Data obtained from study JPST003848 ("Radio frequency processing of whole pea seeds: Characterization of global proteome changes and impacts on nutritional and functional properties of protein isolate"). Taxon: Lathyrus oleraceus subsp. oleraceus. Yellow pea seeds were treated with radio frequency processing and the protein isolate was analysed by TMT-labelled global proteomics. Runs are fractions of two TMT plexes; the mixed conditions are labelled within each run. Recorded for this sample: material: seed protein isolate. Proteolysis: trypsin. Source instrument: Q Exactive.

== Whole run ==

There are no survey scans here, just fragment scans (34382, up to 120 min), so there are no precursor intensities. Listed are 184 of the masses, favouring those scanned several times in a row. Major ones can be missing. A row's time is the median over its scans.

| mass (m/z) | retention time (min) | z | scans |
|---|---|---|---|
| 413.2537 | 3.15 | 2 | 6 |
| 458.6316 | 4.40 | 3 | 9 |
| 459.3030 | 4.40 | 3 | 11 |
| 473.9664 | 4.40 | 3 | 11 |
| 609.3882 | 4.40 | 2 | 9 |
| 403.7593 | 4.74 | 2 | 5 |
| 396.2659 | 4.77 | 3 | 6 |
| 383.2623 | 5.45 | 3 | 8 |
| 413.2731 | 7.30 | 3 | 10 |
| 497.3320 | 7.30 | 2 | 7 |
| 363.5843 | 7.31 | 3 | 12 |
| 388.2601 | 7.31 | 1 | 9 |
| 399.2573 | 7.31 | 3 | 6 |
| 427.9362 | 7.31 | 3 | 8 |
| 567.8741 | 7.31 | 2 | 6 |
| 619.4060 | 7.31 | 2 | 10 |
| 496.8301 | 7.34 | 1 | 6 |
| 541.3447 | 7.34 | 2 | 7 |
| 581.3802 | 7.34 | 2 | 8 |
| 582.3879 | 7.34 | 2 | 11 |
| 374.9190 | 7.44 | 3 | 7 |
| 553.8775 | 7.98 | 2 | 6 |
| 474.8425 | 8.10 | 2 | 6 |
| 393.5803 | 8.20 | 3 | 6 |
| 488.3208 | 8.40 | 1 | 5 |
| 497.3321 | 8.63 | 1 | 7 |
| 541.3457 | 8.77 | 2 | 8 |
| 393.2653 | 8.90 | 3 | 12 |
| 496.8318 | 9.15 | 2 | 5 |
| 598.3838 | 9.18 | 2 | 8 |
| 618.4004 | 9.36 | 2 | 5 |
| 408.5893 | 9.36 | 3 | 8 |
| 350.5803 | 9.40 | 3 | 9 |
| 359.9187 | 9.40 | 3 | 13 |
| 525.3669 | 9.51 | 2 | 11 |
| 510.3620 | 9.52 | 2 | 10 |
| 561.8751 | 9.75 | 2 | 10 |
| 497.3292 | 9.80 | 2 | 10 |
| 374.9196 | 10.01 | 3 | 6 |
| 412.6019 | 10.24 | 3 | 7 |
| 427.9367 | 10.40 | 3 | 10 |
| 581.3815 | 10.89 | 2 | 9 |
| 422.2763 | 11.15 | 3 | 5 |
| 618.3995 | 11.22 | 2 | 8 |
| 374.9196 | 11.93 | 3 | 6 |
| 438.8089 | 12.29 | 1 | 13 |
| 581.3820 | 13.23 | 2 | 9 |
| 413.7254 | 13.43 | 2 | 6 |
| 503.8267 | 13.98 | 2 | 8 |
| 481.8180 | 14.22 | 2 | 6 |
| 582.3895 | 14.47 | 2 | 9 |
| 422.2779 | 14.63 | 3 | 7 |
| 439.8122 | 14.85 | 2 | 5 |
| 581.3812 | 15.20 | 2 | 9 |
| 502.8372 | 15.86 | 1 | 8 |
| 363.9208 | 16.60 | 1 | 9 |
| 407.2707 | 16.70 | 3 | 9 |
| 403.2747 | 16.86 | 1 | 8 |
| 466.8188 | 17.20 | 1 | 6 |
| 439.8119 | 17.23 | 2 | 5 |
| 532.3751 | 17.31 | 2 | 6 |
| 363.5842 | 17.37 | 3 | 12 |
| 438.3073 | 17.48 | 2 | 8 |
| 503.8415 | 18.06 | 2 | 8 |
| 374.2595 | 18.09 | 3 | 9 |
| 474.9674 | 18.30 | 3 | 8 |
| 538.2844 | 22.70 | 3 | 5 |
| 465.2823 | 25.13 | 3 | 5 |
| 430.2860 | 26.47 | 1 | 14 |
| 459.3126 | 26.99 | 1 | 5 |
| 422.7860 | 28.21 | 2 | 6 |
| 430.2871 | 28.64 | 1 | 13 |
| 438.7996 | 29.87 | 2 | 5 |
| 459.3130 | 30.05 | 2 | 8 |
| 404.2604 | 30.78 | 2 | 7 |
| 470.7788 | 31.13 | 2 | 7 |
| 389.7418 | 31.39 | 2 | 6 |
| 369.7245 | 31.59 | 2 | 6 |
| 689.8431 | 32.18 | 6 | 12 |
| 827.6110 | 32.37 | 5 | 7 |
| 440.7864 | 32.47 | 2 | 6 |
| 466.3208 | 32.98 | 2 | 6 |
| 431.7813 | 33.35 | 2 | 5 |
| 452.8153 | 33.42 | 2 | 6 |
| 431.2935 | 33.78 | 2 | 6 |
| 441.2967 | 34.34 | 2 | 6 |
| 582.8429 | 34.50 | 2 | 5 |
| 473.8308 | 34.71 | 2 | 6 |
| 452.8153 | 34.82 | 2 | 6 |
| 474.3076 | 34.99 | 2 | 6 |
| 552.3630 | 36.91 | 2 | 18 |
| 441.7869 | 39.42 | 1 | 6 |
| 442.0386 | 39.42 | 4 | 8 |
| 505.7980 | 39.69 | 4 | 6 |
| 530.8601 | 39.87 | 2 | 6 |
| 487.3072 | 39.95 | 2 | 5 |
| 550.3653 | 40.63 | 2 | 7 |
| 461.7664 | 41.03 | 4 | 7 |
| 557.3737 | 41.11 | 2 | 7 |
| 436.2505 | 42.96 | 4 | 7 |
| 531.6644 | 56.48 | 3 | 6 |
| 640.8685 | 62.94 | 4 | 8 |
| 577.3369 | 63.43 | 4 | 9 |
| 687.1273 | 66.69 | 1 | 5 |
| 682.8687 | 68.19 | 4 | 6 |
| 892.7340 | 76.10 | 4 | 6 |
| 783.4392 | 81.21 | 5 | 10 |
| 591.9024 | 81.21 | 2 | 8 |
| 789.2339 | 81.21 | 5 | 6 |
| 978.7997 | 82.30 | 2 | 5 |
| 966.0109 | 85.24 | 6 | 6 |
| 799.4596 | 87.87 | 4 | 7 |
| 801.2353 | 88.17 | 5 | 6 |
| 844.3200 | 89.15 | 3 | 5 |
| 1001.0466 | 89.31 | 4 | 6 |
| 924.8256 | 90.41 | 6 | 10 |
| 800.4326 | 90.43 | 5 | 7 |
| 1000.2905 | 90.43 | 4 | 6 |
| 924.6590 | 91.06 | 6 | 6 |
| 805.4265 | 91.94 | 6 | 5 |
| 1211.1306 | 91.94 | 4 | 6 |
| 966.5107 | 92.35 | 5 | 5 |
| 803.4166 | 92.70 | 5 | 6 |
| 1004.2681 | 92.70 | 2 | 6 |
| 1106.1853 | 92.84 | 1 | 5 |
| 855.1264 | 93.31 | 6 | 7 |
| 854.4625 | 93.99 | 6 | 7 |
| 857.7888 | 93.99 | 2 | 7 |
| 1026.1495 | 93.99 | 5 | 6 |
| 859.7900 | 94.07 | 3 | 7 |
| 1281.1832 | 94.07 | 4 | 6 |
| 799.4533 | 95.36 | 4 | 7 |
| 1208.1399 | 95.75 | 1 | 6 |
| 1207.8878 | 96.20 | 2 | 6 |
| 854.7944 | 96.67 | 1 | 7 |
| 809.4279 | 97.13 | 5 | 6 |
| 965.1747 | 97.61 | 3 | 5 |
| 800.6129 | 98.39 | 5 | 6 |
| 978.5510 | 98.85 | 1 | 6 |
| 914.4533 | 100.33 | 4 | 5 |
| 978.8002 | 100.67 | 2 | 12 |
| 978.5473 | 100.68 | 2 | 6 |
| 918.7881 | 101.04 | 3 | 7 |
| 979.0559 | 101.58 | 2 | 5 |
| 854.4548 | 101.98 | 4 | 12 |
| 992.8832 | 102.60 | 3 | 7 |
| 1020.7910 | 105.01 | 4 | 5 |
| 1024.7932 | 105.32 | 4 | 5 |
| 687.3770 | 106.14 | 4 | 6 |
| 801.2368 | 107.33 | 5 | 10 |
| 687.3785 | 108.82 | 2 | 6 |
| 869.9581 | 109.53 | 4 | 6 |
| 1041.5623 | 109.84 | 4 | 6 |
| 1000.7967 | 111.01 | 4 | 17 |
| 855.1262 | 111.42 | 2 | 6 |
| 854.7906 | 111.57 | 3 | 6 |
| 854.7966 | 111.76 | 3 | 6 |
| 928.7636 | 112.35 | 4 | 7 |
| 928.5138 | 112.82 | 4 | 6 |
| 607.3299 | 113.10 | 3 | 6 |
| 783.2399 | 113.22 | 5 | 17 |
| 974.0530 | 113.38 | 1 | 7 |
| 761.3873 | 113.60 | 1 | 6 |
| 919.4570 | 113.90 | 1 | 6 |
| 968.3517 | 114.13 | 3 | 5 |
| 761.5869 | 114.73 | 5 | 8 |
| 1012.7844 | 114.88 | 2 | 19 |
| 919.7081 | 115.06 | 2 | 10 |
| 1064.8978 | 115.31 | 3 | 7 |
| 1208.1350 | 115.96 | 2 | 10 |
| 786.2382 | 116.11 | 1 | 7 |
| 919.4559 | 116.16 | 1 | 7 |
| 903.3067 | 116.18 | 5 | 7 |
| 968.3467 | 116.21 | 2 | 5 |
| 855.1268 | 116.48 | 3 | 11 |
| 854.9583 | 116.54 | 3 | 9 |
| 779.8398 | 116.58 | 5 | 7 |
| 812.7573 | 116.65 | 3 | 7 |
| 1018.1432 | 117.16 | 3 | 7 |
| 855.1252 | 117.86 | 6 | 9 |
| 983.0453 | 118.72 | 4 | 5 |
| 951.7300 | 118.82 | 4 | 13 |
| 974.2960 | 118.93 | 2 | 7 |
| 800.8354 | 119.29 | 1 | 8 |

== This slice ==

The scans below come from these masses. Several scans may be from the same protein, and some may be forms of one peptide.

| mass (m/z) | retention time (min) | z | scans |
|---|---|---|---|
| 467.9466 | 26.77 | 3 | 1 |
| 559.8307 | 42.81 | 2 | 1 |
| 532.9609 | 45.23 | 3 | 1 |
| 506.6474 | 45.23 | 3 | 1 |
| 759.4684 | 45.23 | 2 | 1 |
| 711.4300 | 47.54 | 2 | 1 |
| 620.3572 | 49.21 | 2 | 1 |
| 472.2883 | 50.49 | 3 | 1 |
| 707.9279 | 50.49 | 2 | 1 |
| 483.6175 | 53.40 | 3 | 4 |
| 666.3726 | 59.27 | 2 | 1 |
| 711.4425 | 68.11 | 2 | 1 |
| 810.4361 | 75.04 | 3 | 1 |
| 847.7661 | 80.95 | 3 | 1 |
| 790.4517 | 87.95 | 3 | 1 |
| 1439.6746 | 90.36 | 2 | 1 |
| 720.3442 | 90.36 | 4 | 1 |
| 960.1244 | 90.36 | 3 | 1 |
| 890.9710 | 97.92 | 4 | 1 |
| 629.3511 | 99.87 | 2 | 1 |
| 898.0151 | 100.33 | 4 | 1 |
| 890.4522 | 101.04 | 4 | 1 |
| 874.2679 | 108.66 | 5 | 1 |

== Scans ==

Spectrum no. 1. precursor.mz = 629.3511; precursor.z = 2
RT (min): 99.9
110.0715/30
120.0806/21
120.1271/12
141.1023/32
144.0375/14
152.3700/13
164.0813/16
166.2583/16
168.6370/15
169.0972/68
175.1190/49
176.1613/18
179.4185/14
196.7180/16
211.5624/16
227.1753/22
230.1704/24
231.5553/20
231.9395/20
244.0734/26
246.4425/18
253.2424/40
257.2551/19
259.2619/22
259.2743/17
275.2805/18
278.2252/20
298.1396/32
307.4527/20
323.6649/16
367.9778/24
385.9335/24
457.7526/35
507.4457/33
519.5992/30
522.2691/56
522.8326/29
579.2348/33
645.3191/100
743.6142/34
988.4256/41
Potential peptides: not identified

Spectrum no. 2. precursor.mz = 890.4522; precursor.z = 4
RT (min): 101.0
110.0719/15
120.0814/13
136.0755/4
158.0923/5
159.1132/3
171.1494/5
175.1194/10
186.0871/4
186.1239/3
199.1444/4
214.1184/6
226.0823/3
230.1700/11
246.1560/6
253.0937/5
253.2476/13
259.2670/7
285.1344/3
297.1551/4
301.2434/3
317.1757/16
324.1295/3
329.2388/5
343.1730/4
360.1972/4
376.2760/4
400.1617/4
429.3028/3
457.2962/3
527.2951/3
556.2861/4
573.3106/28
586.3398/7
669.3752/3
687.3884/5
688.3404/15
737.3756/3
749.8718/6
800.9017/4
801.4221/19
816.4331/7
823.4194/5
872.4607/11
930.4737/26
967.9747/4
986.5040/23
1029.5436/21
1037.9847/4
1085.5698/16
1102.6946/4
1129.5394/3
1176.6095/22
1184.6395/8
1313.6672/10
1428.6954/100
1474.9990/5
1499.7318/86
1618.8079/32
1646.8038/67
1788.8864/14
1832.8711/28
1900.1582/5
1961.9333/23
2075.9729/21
Potential peptides:
1. [TMT6plex]-VGAETENVFHDAFWENLSVVVNALDNVNAR (99%)
Source protein: E1 ubiquitin-activating enzyme (KIW84_021777, A0A9D4YDA1)
Fragment annotation:
110.0719 Imm-H
120.0814 Imm-F
158.0923 y1-NH3
171.1494 int VV-CO
175.1194 y1
186.0871 int NA
186.1239 int NV-CO
199.1444 int VV
214.1184 int NV
230.1700 tag ion
246.1560 y2
253.0937 int HD
285.1344 int FH
301.2434 a1
324.1295 int HDA
329.2388 b1
343.1730 y3-NH3
360.1972 y3
400.1617 int FHD
429.3028 a3
457.2962 b3
556.2861 y5-NH3
573.3106 y5
586.3398 b4
669.3752 b5-H2O
687.3884 b5
688.3404 y6
801.4221 y7
816.4331 b6
872.4607 y8
930.4737 b7
986.5040 y9
1029.5436 b8
1085.5698 y10
1129.5394 b18-H2O²⁺
1176.6095 b9
1184.6395 y11
1313.6672 b10
1428.6954 b11
1499.7318 b12
1618.8079 a13
1646.8038 b13
1832.8711 b14
1961.9333 b15
2075.9729 b16

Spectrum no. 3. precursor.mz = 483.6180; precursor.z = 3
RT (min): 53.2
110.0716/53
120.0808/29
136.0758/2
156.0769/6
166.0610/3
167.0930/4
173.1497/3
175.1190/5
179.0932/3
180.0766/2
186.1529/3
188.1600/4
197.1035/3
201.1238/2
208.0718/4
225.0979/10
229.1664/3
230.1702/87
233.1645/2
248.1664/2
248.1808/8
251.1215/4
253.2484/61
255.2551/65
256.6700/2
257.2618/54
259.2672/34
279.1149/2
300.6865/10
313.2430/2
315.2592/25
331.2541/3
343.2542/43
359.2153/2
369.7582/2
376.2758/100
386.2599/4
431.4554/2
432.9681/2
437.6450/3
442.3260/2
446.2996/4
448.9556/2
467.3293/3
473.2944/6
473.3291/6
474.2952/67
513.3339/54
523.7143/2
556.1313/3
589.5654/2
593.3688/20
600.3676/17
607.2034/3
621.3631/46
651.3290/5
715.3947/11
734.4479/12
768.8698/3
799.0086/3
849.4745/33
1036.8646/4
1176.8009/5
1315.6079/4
Potential peptides:
1. [TMT6plex]-IMFLDSHK[TMT6plex] (99%)
Source protein: Proteasome subunit beta (KIW84_025204, A0A9D4YHQ0)
Fragment annotation:
110.0716 Imm-H
120.0808 Imm-F
197.1035 int SH-CO
225.0979 int SH
230.1702 tag ion
251.1215 int MF-CO
279.1149 int MF
300.6865 y3²⁺
315.2592 a1
343.2542 b1
376.2758 y1
446.2996 a2
474.2952 b2
513.3339 y2
593.3688 a3
600.3676 y3
621.3631 b3
715.3947 y4
734.4479 b4
849.4745 b5

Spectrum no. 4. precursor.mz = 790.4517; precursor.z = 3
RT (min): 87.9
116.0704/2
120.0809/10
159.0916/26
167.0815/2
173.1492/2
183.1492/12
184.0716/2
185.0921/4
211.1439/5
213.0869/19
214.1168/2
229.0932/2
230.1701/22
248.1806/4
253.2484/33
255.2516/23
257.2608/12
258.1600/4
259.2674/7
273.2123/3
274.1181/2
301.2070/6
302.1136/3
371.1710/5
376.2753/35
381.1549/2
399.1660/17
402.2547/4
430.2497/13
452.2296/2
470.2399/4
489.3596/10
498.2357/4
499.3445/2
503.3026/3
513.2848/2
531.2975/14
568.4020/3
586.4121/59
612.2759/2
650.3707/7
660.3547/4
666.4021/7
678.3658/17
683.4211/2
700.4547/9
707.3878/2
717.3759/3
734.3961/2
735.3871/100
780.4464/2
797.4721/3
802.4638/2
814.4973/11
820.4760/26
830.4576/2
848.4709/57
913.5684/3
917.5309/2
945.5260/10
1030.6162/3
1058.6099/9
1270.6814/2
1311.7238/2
Potential peptides:
1. [TMT6plex]-AETFGIPIPDWVNNPIK[TMT6plex] (99%)
Source protein: E1 ubiquitin-activating enzyme (KIW84_021777, A0A9D4YDA1)
Fragment annotation:
120.0809 Imm-F
159.0916 Imm-W
183.1492 int IP-CO
185.0921 int PD-CO
211.1439 int IP
213.0869 int PD
214.1168 int VN
229.0932 int NN
230.1701 tag ion
273.2123 a1
274.1181 int DW-CO
301.2070 b1
302.1136 int DW
376.2753 y1
399.1660 int PDW
402.2547 a2
430.2497 b2
489.3596 y2
498.2357 int PDWV
503.3026 a3
513.2848 b3-H2O
531.2975 b3
568.4020 y3-H2O
586.4121 y3
612.2759 int PDWVN
650.3707 a4
660.3547 b4-H2O
678.3658 b4
700.4547 y4
707.3878 a5
717.3759 b5-H2O
735.3871 b5
797.4721 y5-NH3
814.4973 y5
820.4760 a6
830.4576 b6-H2O
848.4709 b6
913.5684 y6
917.5309 a7
945.5260 b7
1030.6162 a8
1058.6099 b8
1270.6814 b10
1311.7238 y9

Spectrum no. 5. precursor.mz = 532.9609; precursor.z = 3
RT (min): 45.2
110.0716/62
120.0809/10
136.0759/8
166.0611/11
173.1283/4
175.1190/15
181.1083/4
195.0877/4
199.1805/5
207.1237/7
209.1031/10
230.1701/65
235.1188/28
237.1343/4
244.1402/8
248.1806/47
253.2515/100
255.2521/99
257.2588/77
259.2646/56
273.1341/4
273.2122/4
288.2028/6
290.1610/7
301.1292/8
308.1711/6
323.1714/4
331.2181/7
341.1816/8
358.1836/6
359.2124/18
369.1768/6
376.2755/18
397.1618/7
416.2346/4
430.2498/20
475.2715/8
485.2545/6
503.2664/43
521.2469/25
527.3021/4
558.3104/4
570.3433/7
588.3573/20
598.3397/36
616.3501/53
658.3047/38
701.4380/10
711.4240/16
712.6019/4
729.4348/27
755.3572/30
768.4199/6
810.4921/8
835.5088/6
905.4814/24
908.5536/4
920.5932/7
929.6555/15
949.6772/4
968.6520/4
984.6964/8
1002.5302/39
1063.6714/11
Potential peptides: unidentified

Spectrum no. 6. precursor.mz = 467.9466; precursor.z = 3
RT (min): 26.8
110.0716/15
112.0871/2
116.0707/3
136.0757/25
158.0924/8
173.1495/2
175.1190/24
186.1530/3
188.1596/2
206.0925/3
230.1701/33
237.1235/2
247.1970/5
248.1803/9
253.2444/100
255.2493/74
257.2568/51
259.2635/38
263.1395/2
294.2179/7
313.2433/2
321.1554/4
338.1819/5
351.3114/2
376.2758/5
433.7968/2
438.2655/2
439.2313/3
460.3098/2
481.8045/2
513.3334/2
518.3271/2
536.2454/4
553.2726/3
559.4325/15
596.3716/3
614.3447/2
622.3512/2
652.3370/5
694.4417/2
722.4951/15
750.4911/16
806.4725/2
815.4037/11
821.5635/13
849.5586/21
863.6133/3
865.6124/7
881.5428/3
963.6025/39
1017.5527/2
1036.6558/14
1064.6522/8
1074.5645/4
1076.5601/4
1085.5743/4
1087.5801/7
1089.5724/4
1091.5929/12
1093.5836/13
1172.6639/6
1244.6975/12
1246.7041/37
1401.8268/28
Potential peptides:
1. [TMT6plex]-K[TMT6plex]YVNTYR (99%)
Source protein: 40S ribosomal protein S6 (KIW84_034708, A0A9D4Y464)
Fragment annotation:
112.0871 Imm-R-NH3
136.0757 Imm-Y
158.0924 y1-NH3
175.1190 y1
230.1701 tag ion
294.2179 b1²⁺
321.1554 y2-NH3
338.1819 y2
439.2313 y3
536.2454 y4-NH3
553.2726 y4
559.4325 a1
652.3370 y5
722.4951 a2
750.4911 b2
815.4037 y6
821.5635 a3
849.5586 b3
963.6025 b4
1036.6558 a5
1064.6522 b5
1401.8268 prec

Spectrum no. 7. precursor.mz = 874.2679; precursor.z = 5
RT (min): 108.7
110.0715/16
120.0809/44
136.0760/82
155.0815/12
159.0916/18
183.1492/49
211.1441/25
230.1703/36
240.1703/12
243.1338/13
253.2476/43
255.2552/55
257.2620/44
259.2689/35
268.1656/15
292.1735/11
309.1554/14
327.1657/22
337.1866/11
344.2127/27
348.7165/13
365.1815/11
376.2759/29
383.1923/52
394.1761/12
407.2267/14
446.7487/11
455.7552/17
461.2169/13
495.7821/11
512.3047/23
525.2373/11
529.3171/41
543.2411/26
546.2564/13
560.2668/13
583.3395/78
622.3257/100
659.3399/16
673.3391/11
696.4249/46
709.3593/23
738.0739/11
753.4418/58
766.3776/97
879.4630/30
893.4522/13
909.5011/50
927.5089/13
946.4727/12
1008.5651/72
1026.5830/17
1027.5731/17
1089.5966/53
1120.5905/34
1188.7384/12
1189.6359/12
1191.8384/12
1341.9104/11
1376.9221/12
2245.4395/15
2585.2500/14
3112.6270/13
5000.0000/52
Potential peptides:
1. [+229.1629]-NPAALGSSVYFTAPGLDYIPTQTDLTIEIPILGSPC[+45.9877]K[+229.1629] (90%)
Source protein: Uncharacterized protein (KIW84_051073, A0A9D5ADD6)
Fragment annotation:
120.0809 Imm-F
136.0760 Imm-Y
155.0815 int PG
183.1492 int IP-CO
211.1441 int IP
230.1703 tag ion
243.1338 int IE
268.1656 int PGL
309.1554 int PTQ-H2O
327.1657 int PTQ
344.2127 b1
376.2759 y1
383.1923 int PGLD
512.3047 b3
543.2411 int PTQTD
546.2564 int PGLDY
583.3395 b4
622.3257 y3
659.3399 int PGLDYI
696.4249 b5
709.3593 y4
753.4418 b6
766.3776 y5
879.4630 y6
909.5011 b8-H2O
927.5089 b8
1008.5651 b9-H2O
1026.5830 b9
1089.5966 y8
1189.6359 b10

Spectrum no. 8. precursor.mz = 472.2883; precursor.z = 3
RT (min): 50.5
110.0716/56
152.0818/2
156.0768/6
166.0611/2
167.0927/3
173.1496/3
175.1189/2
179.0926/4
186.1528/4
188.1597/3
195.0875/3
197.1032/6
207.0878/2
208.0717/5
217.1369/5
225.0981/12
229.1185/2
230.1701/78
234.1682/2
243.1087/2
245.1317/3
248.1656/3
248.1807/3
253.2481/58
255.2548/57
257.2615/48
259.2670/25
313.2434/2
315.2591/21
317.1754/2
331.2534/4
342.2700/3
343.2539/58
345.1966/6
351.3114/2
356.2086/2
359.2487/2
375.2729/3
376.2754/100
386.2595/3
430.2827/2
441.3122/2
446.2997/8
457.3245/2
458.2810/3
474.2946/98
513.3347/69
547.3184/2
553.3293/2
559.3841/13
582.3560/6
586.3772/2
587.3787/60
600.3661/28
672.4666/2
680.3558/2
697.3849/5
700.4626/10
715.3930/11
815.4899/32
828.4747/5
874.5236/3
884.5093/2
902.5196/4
Potential peptides:
1. [TMT6plex]-IMLLDSHK[TMT6plex] (99%)
Source protein: a variant or close relative of Proteasome subunit beta (KIW84_025204, A0A9D4YHQ0)
Fragment annotation:
110.0716 Imm-H
197.1032 int SH-CO
207.0878 int SH-H2O
217.1369 int ML-CO
225.0981 int SH
229.1185 int LD
230.1701 tag ion
245.1317 int ML
315.2591 a1
343.2539 b1
359.2487 y1-NH3
376.2754 y1
446.2997 a2
474.2946 b2
513.3347 y2
559.3841 a3
582.3560 y3-H2O
587.3787 b3
600.3661 y3
672.4666 a4
697.3849 y4-H2O
700.4626 b4
715.3930 y4
815.4899 b5
828.4747 y5
874.5236 a6
884.5093 b6-H2O
902.5196 b6

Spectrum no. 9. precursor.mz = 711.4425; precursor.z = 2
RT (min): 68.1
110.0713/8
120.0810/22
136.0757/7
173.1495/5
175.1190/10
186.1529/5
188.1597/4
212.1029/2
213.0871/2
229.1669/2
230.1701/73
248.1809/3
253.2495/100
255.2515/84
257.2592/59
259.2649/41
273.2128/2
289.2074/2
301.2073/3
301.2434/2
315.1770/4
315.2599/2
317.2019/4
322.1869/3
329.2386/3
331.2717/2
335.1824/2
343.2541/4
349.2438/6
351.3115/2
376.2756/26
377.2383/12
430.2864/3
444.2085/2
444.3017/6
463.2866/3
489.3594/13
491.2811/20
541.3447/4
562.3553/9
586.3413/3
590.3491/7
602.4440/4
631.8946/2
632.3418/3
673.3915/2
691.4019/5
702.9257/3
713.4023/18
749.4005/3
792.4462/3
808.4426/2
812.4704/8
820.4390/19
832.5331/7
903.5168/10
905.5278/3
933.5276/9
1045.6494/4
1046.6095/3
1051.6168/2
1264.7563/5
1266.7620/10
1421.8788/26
Potential peptides:
1. [TMT6plex]-FNVTEILK[TMT6plex] (99%)
Source protein: Alpha-glucosidase (KIW84_024144, A0A9D4YGY1)
Fragment annotation:
120.0810 Imm-F
230.1701 tag ion
349.2438 a1
376.2756 y1
377.2383 b1
444.2085 int NVTE
463.2866 a2
489.3594 y2
491.2811 b2
562.3553 a3
590.3491 b3
602.4440 y3
673.3915 b4-H2O
691.4019 b4
702.9257 prec-NH3²⁺
792.4462 a5
820.4390 b5
832.5331 y5
905.5278 a6
933.5276 b6
1045.6494 y7
1046.6095 b7
1421.8788 prec

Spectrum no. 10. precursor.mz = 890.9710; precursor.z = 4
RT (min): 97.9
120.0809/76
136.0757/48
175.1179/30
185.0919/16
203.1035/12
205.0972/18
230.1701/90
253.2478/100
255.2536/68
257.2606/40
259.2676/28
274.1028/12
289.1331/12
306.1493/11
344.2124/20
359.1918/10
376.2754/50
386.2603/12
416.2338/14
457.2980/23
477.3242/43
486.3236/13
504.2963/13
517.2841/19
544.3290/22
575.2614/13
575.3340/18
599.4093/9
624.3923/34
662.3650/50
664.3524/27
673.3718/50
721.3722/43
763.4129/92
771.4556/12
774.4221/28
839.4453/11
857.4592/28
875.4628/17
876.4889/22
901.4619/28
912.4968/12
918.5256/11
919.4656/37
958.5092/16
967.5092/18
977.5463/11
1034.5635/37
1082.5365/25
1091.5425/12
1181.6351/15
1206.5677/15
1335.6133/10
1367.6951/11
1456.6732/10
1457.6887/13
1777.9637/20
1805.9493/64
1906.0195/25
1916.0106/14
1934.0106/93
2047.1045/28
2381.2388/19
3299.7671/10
Potential peptides:
1. [TMT6plex]-NLSETTTDDELK[TMT6plex]QIFGEFGTITSAVVMR (99%)
Source protein: Polyadenylate-binding protein (KIW84_073253, A0A9D4VN47)
Fragment annotation:
120.0809 Imm-F
175.1179 y1
185.0919 int TT-H2O
203.1035 int TT
205.0972 int FG
230.1701 tag ion
289.1331 y2-NH3
344.2124 b1
359.1918 int TSAV
457.2980 b2
486.3236 int K[TMT6plex]Q
504.2963 y4
544.3290 b3
575.3340 y5
599.4093 int LK[TMT6plex]Q
662.3650 y6
673.3718 b4
763.4129 y7
774.4221 b5
857.4592 b6-H2O
875.4628 b6
876.4889 y8
958.5092 b7-H2O
967.5092 b13²⁺
977.5463 y9
1034.5635 y10
1091.5425 b8
1181.6351 y11
1206.5677 b9
1335.6133 b10
1367.6951 y13
1777.9637 a12
1805.9493 b12
1906.0195 a13
1916.0106 b13-H2O
1934.0106 b13
2047.1045 b14

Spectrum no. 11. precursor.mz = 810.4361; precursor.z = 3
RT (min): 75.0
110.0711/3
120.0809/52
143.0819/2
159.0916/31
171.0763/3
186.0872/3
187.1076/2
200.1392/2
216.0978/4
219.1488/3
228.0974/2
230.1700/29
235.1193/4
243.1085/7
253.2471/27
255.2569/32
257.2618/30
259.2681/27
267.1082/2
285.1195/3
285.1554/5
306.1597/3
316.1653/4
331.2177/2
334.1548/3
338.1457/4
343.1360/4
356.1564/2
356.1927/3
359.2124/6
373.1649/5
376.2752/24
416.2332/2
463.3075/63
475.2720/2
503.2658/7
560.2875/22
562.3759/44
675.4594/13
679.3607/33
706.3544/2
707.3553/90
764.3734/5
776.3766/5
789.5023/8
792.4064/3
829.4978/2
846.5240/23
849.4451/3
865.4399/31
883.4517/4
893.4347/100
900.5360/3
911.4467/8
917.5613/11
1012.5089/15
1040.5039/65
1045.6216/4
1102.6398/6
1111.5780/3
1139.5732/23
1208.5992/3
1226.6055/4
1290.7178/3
Potential peptides:
1. [TMT6plex]-EGSGFWFVSTGGAAGNLVSK[TMT6plex] (99%)
Source protein: Uncharacterized protein (KIW84_051073, A0A9D5ADD6)
Fragment annotation:
120.0809 Imm-F
143.0819 int AA
159.0916 Imm-W
186.0872 int GGA
187.1076 int VS
216.0978 int TGG
230.1700 tag ion
243.1085 int AGN
285.1554 int GNL
306.1597 int FW-CO
331.2177 a1
334.1548 int FW
356.1927 int AGNL
359.2124 b1
376.2752 y1
416.2332 b2
463.3075 y2
475.2720 a3
503.2658 b3
560.2875 b4
562.3759 y3
675.4594 y4
679.3607 a5
707.3553 b5
789.5023 y5
829.4978 y6-NH3
846.5240 y6
865.4399 a6
893.4347 b6
900.5360 y7-NH3
917.5613 y7
1012.5089 a7
1040.5039 b7
1045.6216 y9
1102.6398 y10
1111.5780 a8
1139.5732 b8
1208.5992 b9-H2O
1226.6055 b9
1290.7178 y12

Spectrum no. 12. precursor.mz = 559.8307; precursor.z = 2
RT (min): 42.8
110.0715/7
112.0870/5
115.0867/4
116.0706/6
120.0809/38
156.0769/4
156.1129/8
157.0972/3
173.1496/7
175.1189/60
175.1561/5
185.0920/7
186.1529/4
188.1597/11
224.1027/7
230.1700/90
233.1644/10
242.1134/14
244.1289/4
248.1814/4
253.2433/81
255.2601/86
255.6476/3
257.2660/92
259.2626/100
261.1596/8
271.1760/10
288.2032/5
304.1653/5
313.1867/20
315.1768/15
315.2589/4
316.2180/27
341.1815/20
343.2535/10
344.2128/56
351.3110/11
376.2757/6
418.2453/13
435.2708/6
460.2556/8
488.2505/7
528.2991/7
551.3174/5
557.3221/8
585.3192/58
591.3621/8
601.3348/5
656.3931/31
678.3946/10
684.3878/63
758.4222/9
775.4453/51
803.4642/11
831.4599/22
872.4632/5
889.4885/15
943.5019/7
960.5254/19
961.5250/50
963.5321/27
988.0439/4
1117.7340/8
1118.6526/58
Potential peptides:
1. [TMT6plex]-NPSGVFLR (99%)
Source protein: Albumin-1 A (P62926)
Fragment annotation:
112.0870 Imm-R-NH3
120.0809 Imm-F
175.1189 y1
224.1027 int PSG-H2O
230.1700 tag ion
242.1134 int PSG
244.1289 int SGV
271.1760 y2-NH3
288.2032 y2
304.1653 int GVF
316.2180 a1
341.1815 int PSGV
344.2128 b1
418.2453 y3-NH3
435.2708 y3
488.2505 int PSGVF
528.2991 b3
551.3174 prec-NH3²⁺
557.3221 a4
585.3192 b4
591.3621 y5
601.3348 int PSGVFL
656.3931 a5
678.3946 y6
684.3878 b5
758.4222 y7-NH3
775.4453 y7
803.4642 a6
831.4599 b6
1118.6526 prec

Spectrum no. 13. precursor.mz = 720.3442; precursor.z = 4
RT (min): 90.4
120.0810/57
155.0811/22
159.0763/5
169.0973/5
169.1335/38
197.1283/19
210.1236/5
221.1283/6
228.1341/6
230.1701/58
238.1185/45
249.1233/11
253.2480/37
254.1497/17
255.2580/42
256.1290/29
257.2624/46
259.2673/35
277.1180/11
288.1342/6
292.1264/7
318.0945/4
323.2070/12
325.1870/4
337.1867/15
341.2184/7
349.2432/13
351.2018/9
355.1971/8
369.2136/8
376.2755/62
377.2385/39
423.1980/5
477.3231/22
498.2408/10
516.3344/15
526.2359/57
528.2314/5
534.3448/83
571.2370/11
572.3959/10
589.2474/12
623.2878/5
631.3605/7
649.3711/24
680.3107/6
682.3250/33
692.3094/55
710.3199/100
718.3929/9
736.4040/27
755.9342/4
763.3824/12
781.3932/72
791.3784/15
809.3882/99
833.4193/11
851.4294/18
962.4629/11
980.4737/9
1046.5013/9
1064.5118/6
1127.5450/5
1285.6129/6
Potential peptides:
1. [+229.1629]-FC[+45.9877]PSVPGTLC[+45.9877]APVGTFEDSDGTK[+229.1629] (90%)
Source protein: Uncharacterized protein (KIW84_051073, A0A9D5ADD6)
Fragment annotation:
120.0810 Imm-F
155.0811 int PG
159.0763 int GT
169.0973 int AP
169.1335 int VP-CO
197.1283 int VP
221.1283 int TF-CO
230.1701 tag ion
238.1185 int PGT-H2O
249.1233 int TF
254.1497 int VPG
256.1290 int PGT
277.1180 int FE
318.0945 int C[+45.9877]AP
325.1870 y4²⁺
349.2432 a1
355.1971 int VPGT
369.2136 int PGTL
376.2755 y1
377.2385 b1
477.3231 y2
498.2408 a2
516.3344 y3-H2O
526.2359 b2
534.3448 y3
589.2474 int PGTLC[+45.9877]A
623.2878 b3
631.3605 y4-H2O
649.3711 y4
682.3250 a4
692.3094 b4-H2O
710.3199 b4
718.3929 y5-H2O
736.4040 y5
781.3932 a5
791.3784 b5-H2O
809.3882 b5
833.4193 y6-H2O
851.4294 y6
962.4629 y7-H2O
980.4737 y7
1046.5013 b8-H2O
1064.5118 b8
1127.5450 y8
1285.6129 y10

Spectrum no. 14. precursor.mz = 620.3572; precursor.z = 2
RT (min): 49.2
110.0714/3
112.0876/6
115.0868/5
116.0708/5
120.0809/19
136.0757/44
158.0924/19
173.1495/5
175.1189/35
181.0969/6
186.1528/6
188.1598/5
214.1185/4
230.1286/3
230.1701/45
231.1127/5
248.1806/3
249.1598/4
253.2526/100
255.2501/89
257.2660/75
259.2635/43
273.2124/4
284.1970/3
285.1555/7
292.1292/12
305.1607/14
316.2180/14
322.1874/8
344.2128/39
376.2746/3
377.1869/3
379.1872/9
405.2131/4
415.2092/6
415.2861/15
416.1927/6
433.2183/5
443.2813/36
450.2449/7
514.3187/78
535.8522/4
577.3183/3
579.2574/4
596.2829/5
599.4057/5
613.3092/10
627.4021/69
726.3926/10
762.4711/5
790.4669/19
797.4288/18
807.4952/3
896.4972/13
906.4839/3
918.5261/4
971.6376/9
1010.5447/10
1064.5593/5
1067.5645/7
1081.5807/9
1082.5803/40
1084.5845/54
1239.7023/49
Potential peptides:
1. [TMT6plex]-NVALYQFR (99%)
Source protein: Proteasome subunit beta (KIW84_025204, A0A9D4YHQ0)
Fragment annotation:
112.0876 Imm-R-NH3
120.0809 Imm-F
136.0757 Imm-Y
158.0924 y1-NH3
175.1189 y1
230.1701 tag ion
284.1970 int VAL
292.1292 int YQ
305.1607 y2-NH3
316.2180 a1
322.1874 y2
344.2128 b1
405.2131 int LYQ
415.2861 a2
433.2183 y3-NH3
443.2813 b2
450.2449 y3
514.3187 b3
596.2829 y4-NH3
599.4057 a4
613.3092 y4
627.4021 b4
726.3926 y5
762.4711 a5
790.4669 b5
797.4288 y6
896.4972 y7
918.5261 b6
1239.7023 prec

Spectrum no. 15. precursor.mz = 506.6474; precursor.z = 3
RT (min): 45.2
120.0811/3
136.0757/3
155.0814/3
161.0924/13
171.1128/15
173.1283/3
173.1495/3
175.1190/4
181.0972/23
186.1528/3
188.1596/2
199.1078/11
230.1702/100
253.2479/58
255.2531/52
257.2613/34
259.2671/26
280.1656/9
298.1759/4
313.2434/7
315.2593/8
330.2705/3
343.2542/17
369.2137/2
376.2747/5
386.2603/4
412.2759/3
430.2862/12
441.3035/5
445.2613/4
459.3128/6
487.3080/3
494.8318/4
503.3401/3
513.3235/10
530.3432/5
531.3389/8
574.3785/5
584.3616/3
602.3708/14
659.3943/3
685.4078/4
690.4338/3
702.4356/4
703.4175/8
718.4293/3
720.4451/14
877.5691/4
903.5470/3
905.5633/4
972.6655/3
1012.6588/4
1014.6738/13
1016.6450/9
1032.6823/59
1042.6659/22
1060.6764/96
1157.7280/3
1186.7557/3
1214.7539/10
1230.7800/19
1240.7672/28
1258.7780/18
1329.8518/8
Potential peptides:
1. [TMT6plex]-LSTATK[TMT6plex]PTVAA (99%)
Source protein: a variant or close relative of 40S ribosomal protein S6 (KIW84_034708, A0A9D4Y464)
Fragment annotation:
161.0924 y2
230.1702 tag ion
280.1656 int PTV-H2O
298.1759 int PTV
315.2593 a1
343.2542 b1
369.2137 int PTVA
412.2759 b2-H2O
430.2862 b2
503.3401 a3
513.3235 b3-H2O
531.3389 b3
574.3785 a4
584.3616 b4-H2O
602.3708 b4
685.4078 b5-H2O
703.4175 b5
1032.6823 a6
1042.6659 b6-H2O
1060.6764 b6
1157.7280 b7
1230.7800 a8
1240.7672 b8-H2O
1258.7780 b8

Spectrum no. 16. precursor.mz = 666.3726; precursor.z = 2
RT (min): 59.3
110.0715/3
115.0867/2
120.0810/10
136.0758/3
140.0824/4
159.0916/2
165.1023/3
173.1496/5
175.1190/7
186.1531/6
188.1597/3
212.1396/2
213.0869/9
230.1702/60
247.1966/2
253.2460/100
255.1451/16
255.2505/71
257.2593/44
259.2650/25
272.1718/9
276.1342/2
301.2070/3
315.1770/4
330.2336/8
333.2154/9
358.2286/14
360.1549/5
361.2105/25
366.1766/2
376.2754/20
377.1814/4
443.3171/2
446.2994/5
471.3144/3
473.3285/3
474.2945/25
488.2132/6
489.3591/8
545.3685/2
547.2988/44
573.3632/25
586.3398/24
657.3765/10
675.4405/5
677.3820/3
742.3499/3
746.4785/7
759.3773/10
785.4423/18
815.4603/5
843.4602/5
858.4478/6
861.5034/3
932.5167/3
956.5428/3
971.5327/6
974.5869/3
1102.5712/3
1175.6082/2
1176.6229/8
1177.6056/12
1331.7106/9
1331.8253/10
Potential peptides:
1. [TMT6plex]-MIVPDFQPR (99%)
Source protein: E1 ubiquitin-activating enzyme (KIW84_021777, A0A9D4YDA1)
Fragment annotation:
120.0810 Imm-F
175.1190 y1
230.1702 tag ion
255.1451 y2-NH3
272.1718 y2
333.2154 a1
360.1549 int PDF
361.2105 b1
446.2994 a2
474.2945 b2
488.2132 int PDFQ
545.3685 a3
547.2988 y4
573.3632 b3
742.3499 y6-NH3
759.3773 y6
785.4423 b5
858.4478 y7
932.5167 b6
971.5327 y8
Apparently also in the isolation window: [TMT6plex]-QLDAWLK[TMT6plex] [z=2] - y1 376.2754, b2 471.3144, y2 489.3591, b3 586.3398, b4 657.3765, y3 675.4405, y4 746.4785, b5 843.4602, y5 861.5034, b6 956.5428, y6 974.5869

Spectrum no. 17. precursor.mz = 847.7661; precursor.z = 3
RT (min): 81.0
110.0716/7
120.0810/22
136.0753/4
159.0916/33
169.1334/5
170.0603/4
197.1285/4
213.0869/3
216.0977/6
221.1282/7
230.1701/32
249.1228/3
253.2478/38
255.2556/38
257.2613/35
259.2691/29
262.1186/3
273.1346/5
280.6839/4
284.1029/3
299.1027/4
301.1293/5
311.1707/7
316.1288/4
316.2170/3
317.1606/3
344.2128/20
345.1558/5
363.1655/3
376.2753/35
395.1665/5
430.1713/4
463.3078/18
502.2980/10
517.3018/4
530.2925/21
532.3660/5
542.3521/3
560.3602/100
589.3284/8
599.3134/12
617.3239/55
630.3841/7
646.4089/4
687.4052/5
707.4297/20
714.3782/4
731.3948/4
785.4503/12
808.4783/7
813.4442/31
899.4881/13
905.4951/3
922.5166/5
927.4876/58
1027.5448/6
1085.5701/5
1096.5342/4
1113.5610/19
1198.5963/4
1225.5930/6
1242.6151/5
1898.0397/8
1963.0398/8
Potential peptides:
1. [TMT6plex]-NWSPVNWEETFNTFPSK[TMT6plex] (99%)
Source protein: Beta-hexosaminidase (KIW84_035628, A0A9D5B6X5)
Fragment annotation:
120.0810 Imm-F
159.0916 Imm-W
169.1334 int PV-CO
197.1285 int PV
216.0977 int NT
221.1282 int TF-CO
230.1701 tag ion
249.1228 int TF
262.1186 int FN
273.1346 int NW-CO
280.6839 y3²⁺
301.1293 int NW
311.1707 int PVN
316.1288 int WE
316.2170 a1
344.2128 b1
345.1558 int TFN-H2O
363.1655 int TFN
376.2753 y1
430.1713 int NWE
463.3078 y2
502.2980 a2
530.2925 b2
542.3521 y3-H2O
560.3602 y3
589.3284 a3
599.3134 b3-H2O
617.3239 b3
707.4297 y4
714.3782 b4
785.4503 a5
808.4783 y5
813.4442 b5
905.4951 y6-NH3
922.5166 y6
927.4876 b6
1085.5701 a7
1096.5342 b7-NH3
1113.5610 b7
1225.5930 b8-NH3
1242.6151 b8
Apparently also in the isolation window: [TMT6plex]-GVMLGPDQPVILHM[Oxidation]LDIPPAAESLNGVK[TMT6plex] [z=4] - b3 517.3018, y3 532.3660, b4 630.3841, y4 646.4089, b5 687.4052, b7 899.4881, b8 1027.5448

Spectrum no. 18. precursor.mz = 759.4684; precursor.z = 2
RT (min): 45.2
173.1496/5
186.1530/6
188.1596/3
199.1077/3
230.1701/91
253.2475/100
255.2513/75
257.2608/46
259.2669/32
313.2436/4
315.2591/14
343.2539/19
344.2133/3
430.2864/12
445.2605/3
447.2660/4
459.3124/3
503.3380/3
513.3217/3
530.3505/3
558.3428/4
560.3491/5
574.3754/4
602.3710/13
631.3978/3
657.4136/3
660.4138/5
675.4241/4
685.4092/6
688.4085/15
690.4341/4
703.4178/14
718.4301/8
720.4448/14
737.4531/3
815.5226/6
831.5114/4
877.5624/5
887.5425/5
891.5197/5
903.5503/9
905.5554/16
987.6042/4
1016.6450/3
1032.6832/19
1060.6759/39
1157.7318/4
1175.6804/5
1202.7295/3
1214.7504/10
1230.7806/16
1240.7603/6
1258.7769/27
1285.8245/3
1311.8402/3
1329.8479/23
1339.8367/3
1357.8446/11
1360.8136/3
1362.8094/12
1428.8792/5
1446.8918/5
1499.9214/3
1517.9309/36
Same neutral mass as scan 15, in a different charge state and at about the same time. The peaks in common include scan 15's b1, b2, b4, b5, b6, b7 and b8.
Potential peptides:
1. [TMT6plex]-LSTATK[TMT6plex]PTVAA (99%)
Source protein: a variant or close relative of 40S ribosomal protein S6 (KIW84_034708, A0A9D4Y464)
Fragment annotation:
230.1701 tag ion
315.2591 a1
343.2539 b1
430.2864 b2
503.3380 a3
513.3217 b3-H2O
530.3505 int ATK[TMT6plex]
574.3754 a4
602.3710 b4
631.3978 int TATK[TMT6plex]
657.4136 int TK[TMT6plex]PT
675.4241 a5
685.4092 b5-H2O
703.4178 b5
815.5226 y6
987.6042 y8
1032.6832 a6
1060.6759 b6
1157.7318 b7
1175.6804 y10
1230.7806 a8
1240.7603 b8-H2O
1258.7769 b8
1329.8479 a9
1339.8367 b9-H2O
1357.8446 b9
1428.8792 b10
1517.9309 prec

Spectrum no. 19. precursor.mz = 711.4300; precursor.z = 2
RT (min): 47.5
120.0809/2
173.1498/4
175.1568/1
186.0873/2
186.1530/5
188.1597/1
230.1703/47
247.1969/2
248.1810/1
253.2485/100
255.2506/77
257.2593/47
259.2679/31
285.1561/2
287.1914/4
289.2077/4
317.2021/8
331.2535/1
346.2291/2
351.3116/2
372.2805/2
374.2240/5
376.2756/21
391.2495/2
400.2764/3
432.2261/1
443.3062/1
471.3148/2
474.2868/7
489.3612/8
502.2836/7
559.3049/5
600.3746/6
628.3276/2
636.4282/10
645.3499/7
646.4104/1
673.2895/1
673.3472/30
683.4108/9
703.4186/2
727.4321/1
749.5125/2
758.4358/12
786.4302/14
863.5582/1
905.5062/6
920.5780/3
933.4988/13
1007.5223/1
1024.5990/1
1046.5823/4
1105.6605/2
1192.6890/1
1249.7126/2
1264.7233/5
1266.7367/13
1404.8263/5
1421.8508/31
Potential peptides:
1. [TMT6plex]-SGQGNIFIK[TMT6plex] (99%)
Source protein: Polyadenylate-binding protein (KIW84_073253, A0A9D4VN47)
Fragment annotation:
120.0809 Imm-F
230.1703 tag ion
285.1561 int GNI
289.2077 a1
317.2021 b1
346.2291 a2
374.2240 b2
376.2756 y1
432.2261 int GNIF
474.2868 a3
489.3612 y2
502.2836 b3
559.3049 b4
636.4282 y3
645.3499 a5
673.3472 b5
749.5125 y4
758.4358 a6
786.4302 b6
863.5582 y5
905.5062 a7
920.5780 y6
933.4988 b7
1046.5823 b8
1105.6605 y8
1421.8508 prec

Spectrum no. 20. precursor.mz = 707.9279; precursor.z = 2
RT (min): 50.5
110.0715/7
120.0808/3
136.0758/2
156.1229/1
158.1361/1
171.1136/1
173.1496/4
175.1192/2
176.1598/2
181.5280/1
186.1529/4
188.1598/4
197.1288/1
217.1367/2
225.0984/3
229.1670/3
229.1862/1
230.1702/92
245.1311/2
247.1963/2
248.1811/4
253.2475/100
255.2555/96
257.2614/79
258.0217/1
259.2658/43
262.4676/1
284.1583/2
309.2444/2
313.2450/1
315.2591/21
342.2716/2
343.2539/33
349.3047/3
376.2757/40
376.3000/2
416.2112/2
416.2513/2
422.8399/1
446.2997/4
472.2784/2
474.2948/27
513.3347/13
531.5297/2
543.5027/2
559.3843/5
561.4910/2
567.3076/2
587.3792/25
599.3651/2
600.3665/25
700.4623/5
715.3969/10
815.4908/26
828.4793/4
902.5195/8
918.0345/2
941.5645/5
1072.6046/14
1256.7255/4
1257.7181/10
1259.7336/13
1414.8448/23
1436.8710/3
Same neutral mass as scan 8, in a different charge state and at about the same time. Shared peaks include that scan's b4, b5, b6, y1, y2, y3, y4 and y5.
Potential peptides:
1. [TMT6plex]-IMLLDSHK[TMT6plex] (99%)
Source protein: a variant or close relative of Proteasome subunit beta (KIW84_025204, A0A9D4YHQ0)
Fragment annotation:
110.0715 Imm-H
230.1702 tag ion
315.2591 a1
343.2539 b1
376.2757 y1
446.2997 a2
474.2948 b2
513.3347 y2
559.3843 a3
587.3792 b3
600.3665 y3
700.4623 b4
715.3969 y4
815.4908 b5
828.4793 y5
902.5195 b6
941.5645 y6
1072.6046 y7
1414.8448 prec

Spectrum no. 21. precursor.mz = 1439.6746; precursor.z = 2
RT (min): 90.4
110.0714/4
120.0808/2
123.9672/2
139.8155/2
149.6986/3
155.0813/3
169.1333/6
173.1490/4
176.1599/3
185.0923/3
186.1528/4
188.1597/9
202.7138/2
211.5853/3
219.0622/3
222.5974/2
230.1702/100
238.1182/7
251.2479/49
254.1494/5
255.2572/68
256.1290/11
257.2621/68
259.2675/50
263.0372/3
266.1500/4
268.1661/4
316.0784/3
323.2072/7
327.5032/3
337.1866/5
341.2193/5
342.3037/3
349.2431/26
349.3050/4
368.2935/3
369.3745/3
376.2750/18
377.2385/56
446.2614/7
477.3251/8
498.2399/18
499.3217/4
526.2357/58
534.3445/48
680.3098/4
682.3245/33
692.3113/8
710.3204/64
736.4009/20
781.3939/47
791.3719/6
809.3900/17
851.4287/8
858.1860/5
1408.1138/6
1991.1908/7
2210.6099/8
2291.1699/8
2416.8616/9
The same neutral mass as scan 13, at another charge and at about the same time. The peaks in common include that scan's b2, b4, b5, y1, y2, y3, y5 and y6.
Potential peptides:
1. [+229.1629]-FC[+45.9877]PSVPGTLC[+45.9877]APVGTFEDSDGTK[+229.1629] (90%)
Source protein: Uncharacterized protein (KIW84_051073, A0A9D5ADD6)
Fragment annotation:
120.0808 Imm-F
230.1702 tag ion
238.1182 int PGT-H2O
254.1494 int VPG
256.1290 int PGT
268.1661 int APV
349.2431 a1
376.2750 y1
377.2385 b1
477.3251 y2
498.2399 a2
526.2357 b2
534.3445 y3
682.3245 a4
692.3113 b4-H2O
710.3204 b4
736.4009 y5
781.3939 a5
791.3719 b5-H2O
809.3900 b5
851.4287 y6

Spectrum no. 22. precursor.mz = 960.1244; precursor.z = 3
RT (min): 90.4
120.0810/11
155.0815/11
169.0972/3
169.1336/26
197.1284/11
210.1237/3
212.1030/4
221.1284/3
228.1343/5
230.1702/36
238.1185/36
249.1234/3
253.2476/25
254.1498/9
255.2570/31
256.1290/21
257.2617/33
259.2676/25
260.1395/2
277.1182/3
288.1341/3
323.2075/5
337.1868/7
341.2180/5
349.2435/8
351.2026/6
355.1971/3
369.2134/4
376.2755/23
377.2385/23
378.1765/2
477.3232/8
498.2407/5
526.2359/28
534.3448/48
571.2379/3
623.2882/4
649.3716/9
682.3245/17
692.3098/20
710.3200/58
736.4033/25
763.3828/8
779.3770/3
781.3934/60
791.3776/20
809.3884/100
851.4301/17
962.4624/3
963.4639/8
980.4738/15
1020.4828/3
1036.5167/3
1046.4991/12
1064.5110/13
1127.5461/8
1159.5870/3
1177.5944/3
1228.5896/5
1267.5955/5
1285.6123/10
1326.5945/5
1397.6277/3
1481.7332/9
Same neutral mass as scan 13, at another charge and at about the same time. The peaks in common include that scan's y2, y3, y4, y5, y6, y7, y8 and y10.
Potential peptides:
1. [+229.1629]-FC[+45.9877]PSVPGTLC[+45.9877]APVGTFEDSDGTK[+229.1629] (90%)
Source protein: Uncharacterized protein (KIW84_051073, A0A9D5ADD6)
Fragment annotation:
120.0810 Imm-F
155.0815 int PG
169.0972 int AP
169.1336 int VP-CO
197.1284 int VP
221.1284 int TF-CO
230.1702 tag ion
238.1185 int PGT-H2O
249.1234 int TF
254.1498 int VPG
256.1290 int PGT
277.1182 int FE
349.2435 a1
355.1971 int VPGT
369.2134 int PGTL
376.2755 y1
377.2385 b1
477.3232 y2
498.2407 a2
526.2359 b2
534.3448 y3
623.2882 b3
649.3716 y4
682.3245 a4
692.3098 b4-H2O
710.3200 b4
736.4033 y5
781.3934 a5
791.3776 b5-H2O
809.3884 b5
851.4301 y6
962.4624 y7-H2O
963.4639 b7
980.4738 y7
1036.5167 a8
1046.4991 b8-H2O
1064.5110 b8
1127.5461 y8
1159.5870 b9-H2O
1177.5944 b9
1228.5896 y9
1267.5955 y10-H2O
1285.6123 y10
1326.5945 b10
1397.6277 b11
1481.7332 y12

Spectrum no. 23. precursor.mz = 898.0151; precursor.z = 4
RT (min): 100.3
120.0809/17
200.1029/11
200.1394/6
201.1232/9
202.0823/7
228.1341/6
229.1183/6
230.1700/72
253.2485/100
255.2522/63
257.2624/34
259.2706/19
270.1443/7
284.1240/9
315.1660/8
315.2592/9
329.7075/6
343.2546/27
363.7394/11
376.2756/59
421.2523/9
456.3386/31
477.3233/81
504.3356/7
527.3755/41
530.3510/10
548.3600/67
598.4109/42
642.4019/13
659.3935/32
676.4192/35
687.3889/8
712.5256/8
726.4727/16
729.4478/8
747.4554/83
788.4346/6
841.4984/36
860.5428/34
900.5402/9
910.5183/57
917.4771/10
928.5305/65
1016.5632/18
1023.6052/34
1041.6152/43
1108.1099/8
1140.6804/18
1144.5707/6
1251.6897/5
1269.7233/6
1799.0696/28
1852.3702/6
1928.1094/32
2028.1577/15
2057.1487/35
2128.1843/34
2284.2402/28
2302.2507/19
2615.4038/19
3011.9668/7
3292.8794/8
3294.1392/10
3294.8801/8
Potential peptides:
1. [TMT6plex]-LIAAQDSLVETAK[TMT6plex]EEASSLSNIIAQATK[TMT6plex] (99%)
Source protein: Adaptor AP-1 19 kDa protein (KIW84_020033, A0A9D5B802)
Fragment annotation:
200.1029 int AQ
200.1394 int NI-CO
201.1232 int SL
202.0823 int SN
228.1341 int NI
229.1183 int VE
230.1700 tag ion
315.1660 int LSN
315.2592 a1
329.7075 y4-H2O²⁺
343.2546 b1
376.2756 y1
456.3386 b2
477.3233 y2
527.3755 b3
530.3510 y3-H2O
548.3600 y3
598.4109 b4
659.3935 y4-NH3
676.4192 y4
687.3889 int AK[TMT6plex]EE
726.4727 b5
729.4478 y5-H2O
747.4554 y5
841.4984 b6
860.5428 y6
900.5402 a7
910.5183 b7-H2O
928.5305 b7
1023.6052 b8-H2O
1041.6152 b8
1108.1099 b17²⁺
1140.6804 b9
1251.6897 b20²⁺
1269.7233 b10
1799.0696 b13
1928.1094 b14
2057.1487 b15
2128.1843 b16
2284.2402 b18-H2O
2302.2507 b18

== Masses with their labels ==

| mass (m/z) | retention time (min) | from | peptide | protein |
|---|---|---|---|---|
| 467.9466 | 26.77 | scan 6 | [TMT6plex]-K[TMT6plex]YVNTYR | 40S ribosomal protein S6 (A0A9D4Y464) |
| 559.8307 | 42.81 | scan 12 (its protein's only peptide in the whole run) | [TMT6plex]-NPSGVFLR | Albumin-1 A (P62926) (rests on one peptide) |
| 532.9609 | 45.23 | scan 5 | unassigned | - |
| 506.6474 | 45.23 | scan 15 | [TMT6plex]-LSTATK[TMT6plex]PTVAA | a variant or close relative of 40S ribosomal protein S6 (A0A9D4Y464) |
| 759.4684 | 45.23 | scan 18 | [TMT6plex]-LSTATK[TMT6plex]PTVAA | a variant or close relative of 40S ribosomal protein S6 (A0A9D4Y464) |
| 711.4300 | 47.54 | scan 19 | [TMT6plex]-SGQGNIFIK[TMT6plex] | Polyadenylate-binding protein (A0A9D4VN47) |
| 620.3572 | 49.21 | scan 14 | [TMT6plex]-NVALYQFR | Proteasome subunit beta (A0A9D4YHQ0) |
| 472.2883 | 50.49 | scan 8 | [TMT6plex]-IMLLDSHK[TMT6plex] | a variant or close relative of Proteasome subunit beta (A0A9D4YHQ0) |
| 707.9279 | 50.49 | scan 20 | [TMT6plex]-IMLLDSHK[TMT6plex] | a variant or close relative of Proteasome subunit beta (A0A9D4YHQ0) |
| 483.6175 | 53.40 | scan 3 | [TMT6plex]-IMFLDSHK[TMT6plex] | Proteasome subunit beta (A0A9D4YHQ0) |
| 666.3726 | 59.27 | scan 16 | [TMT6plex]-MIVPDFQPR | E1 ubiquitin-activating enzyme (A0A9D4YDA1) |
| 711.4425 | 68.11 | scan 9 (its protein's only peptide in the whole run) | [TMT6plex]-FNVTEILK[TMT6plex] | Alpha-glucosidase (A0A9D4YGY1) (rests on one peptide) |
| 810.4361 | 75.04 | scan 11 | [TMT6plex]-EGSGFWFVSTGGAAGNLVSK[TMT6plex] | Uncharacterized protein (A0A9D5ADD6) |
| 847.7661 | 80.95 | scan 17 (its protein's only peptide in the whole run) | [TMT6plex]-NWSPVNWEETFNTFPSK[TMT6plex] | Beta-hexosaminidase (A0A9D5B6X5) (rests on one peptide) |
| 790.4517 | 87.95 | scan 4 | [TMT6plex]-AETFGIPIPDWVNNPIK[TMT6plex] | E1 ubiquitin-activating enzyme (A0A9D4YDA1) |
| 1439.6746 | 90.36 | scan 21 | [+229.1629]-FC[+45.9877]PSVPGTLC[+45.9877]APVGTFEDSDGTK[+229.1629] | Uncharacterized protein (A0A9D5ADD6) |
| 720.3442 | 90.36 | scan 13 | [+229.1629]-FC[+45.9877]PSVPGTLC[+45.9877]APVGTFEDSDGTK[+229.1629] | Uncharacterized protein (A0A9D5ADD6) |
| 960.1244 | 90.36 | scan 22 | [+229.1629]-FC[+45.9877]PSVPGTLC[+45.9877]APVGTFEDSDGTK[+229.1629] | Uncharacterized protein (A0A9D5ADD6) |
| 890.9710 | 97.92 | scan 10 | [TMT6plex]-NLSETTTDDELK[TMT6plex]QIFGEFGTITSAVVMR | Polyadenylate-binding protein (A0A9D4VN47) |
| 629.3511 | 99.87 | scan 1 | unassigned | - |
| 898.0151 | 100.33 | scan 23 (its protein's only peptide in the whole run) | [TMT6plex]-LIAAQDSLVETAK[TMT6plex]EEASSLSNIIAQATK[TMT6plex] | Adaptor AP-1 19 kDa protein (A0A9D5B802) (rests on one peptide) |
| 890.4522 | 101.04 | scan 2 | [TMT6plex]-VGAETENVFHDAFWENLSVVVNALDNVNAR | E1 ubiquitin-activating enzyme (A0A9D4YDA1) |
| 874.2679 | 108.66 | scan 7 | [+229.1629]-NPAALGSSVYFTAPGLDYIPTQTDLTIEIPILGSPC[+45.9877]K[+229.1629] | Uncharacterized protein (A0A9D5ADD6) |

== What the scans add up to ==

- Scans 2, 4 and 16: 3 peptides of E1 ubiquitin-activating enzyme (KIW84_021777, A0A9D4YDA1). These scans cover residues 605-634, 827-843 and 851-859 of its 1109 residues.
- Scans 3, 8, 14 and 20: 3 peptides of Proteasome subunit beta (KIW84_025204, A0A9D4YHQ0) or of its close relatives.
- Scans 6, 15 and 18: 2 peptides of 40S ribosomal protein S6 (KIW84_034708, A0A9D4Y464) or of its close relatives.
- Scans 7, 11, 13, 21 and 22: 3 peptides of Uncharacterized protein (KIW84_051073, A0A9D5ADD6). These scans cover residues 73-109, 119-138 and 157-179 of its 208 residues.
- Scans 10 and 19: 2 peptides of Polyadenylate-binding protein (KIW84_073253, A0A9D4VN47). These scans cover residues 123-131 and 223-250 of its 658 residues.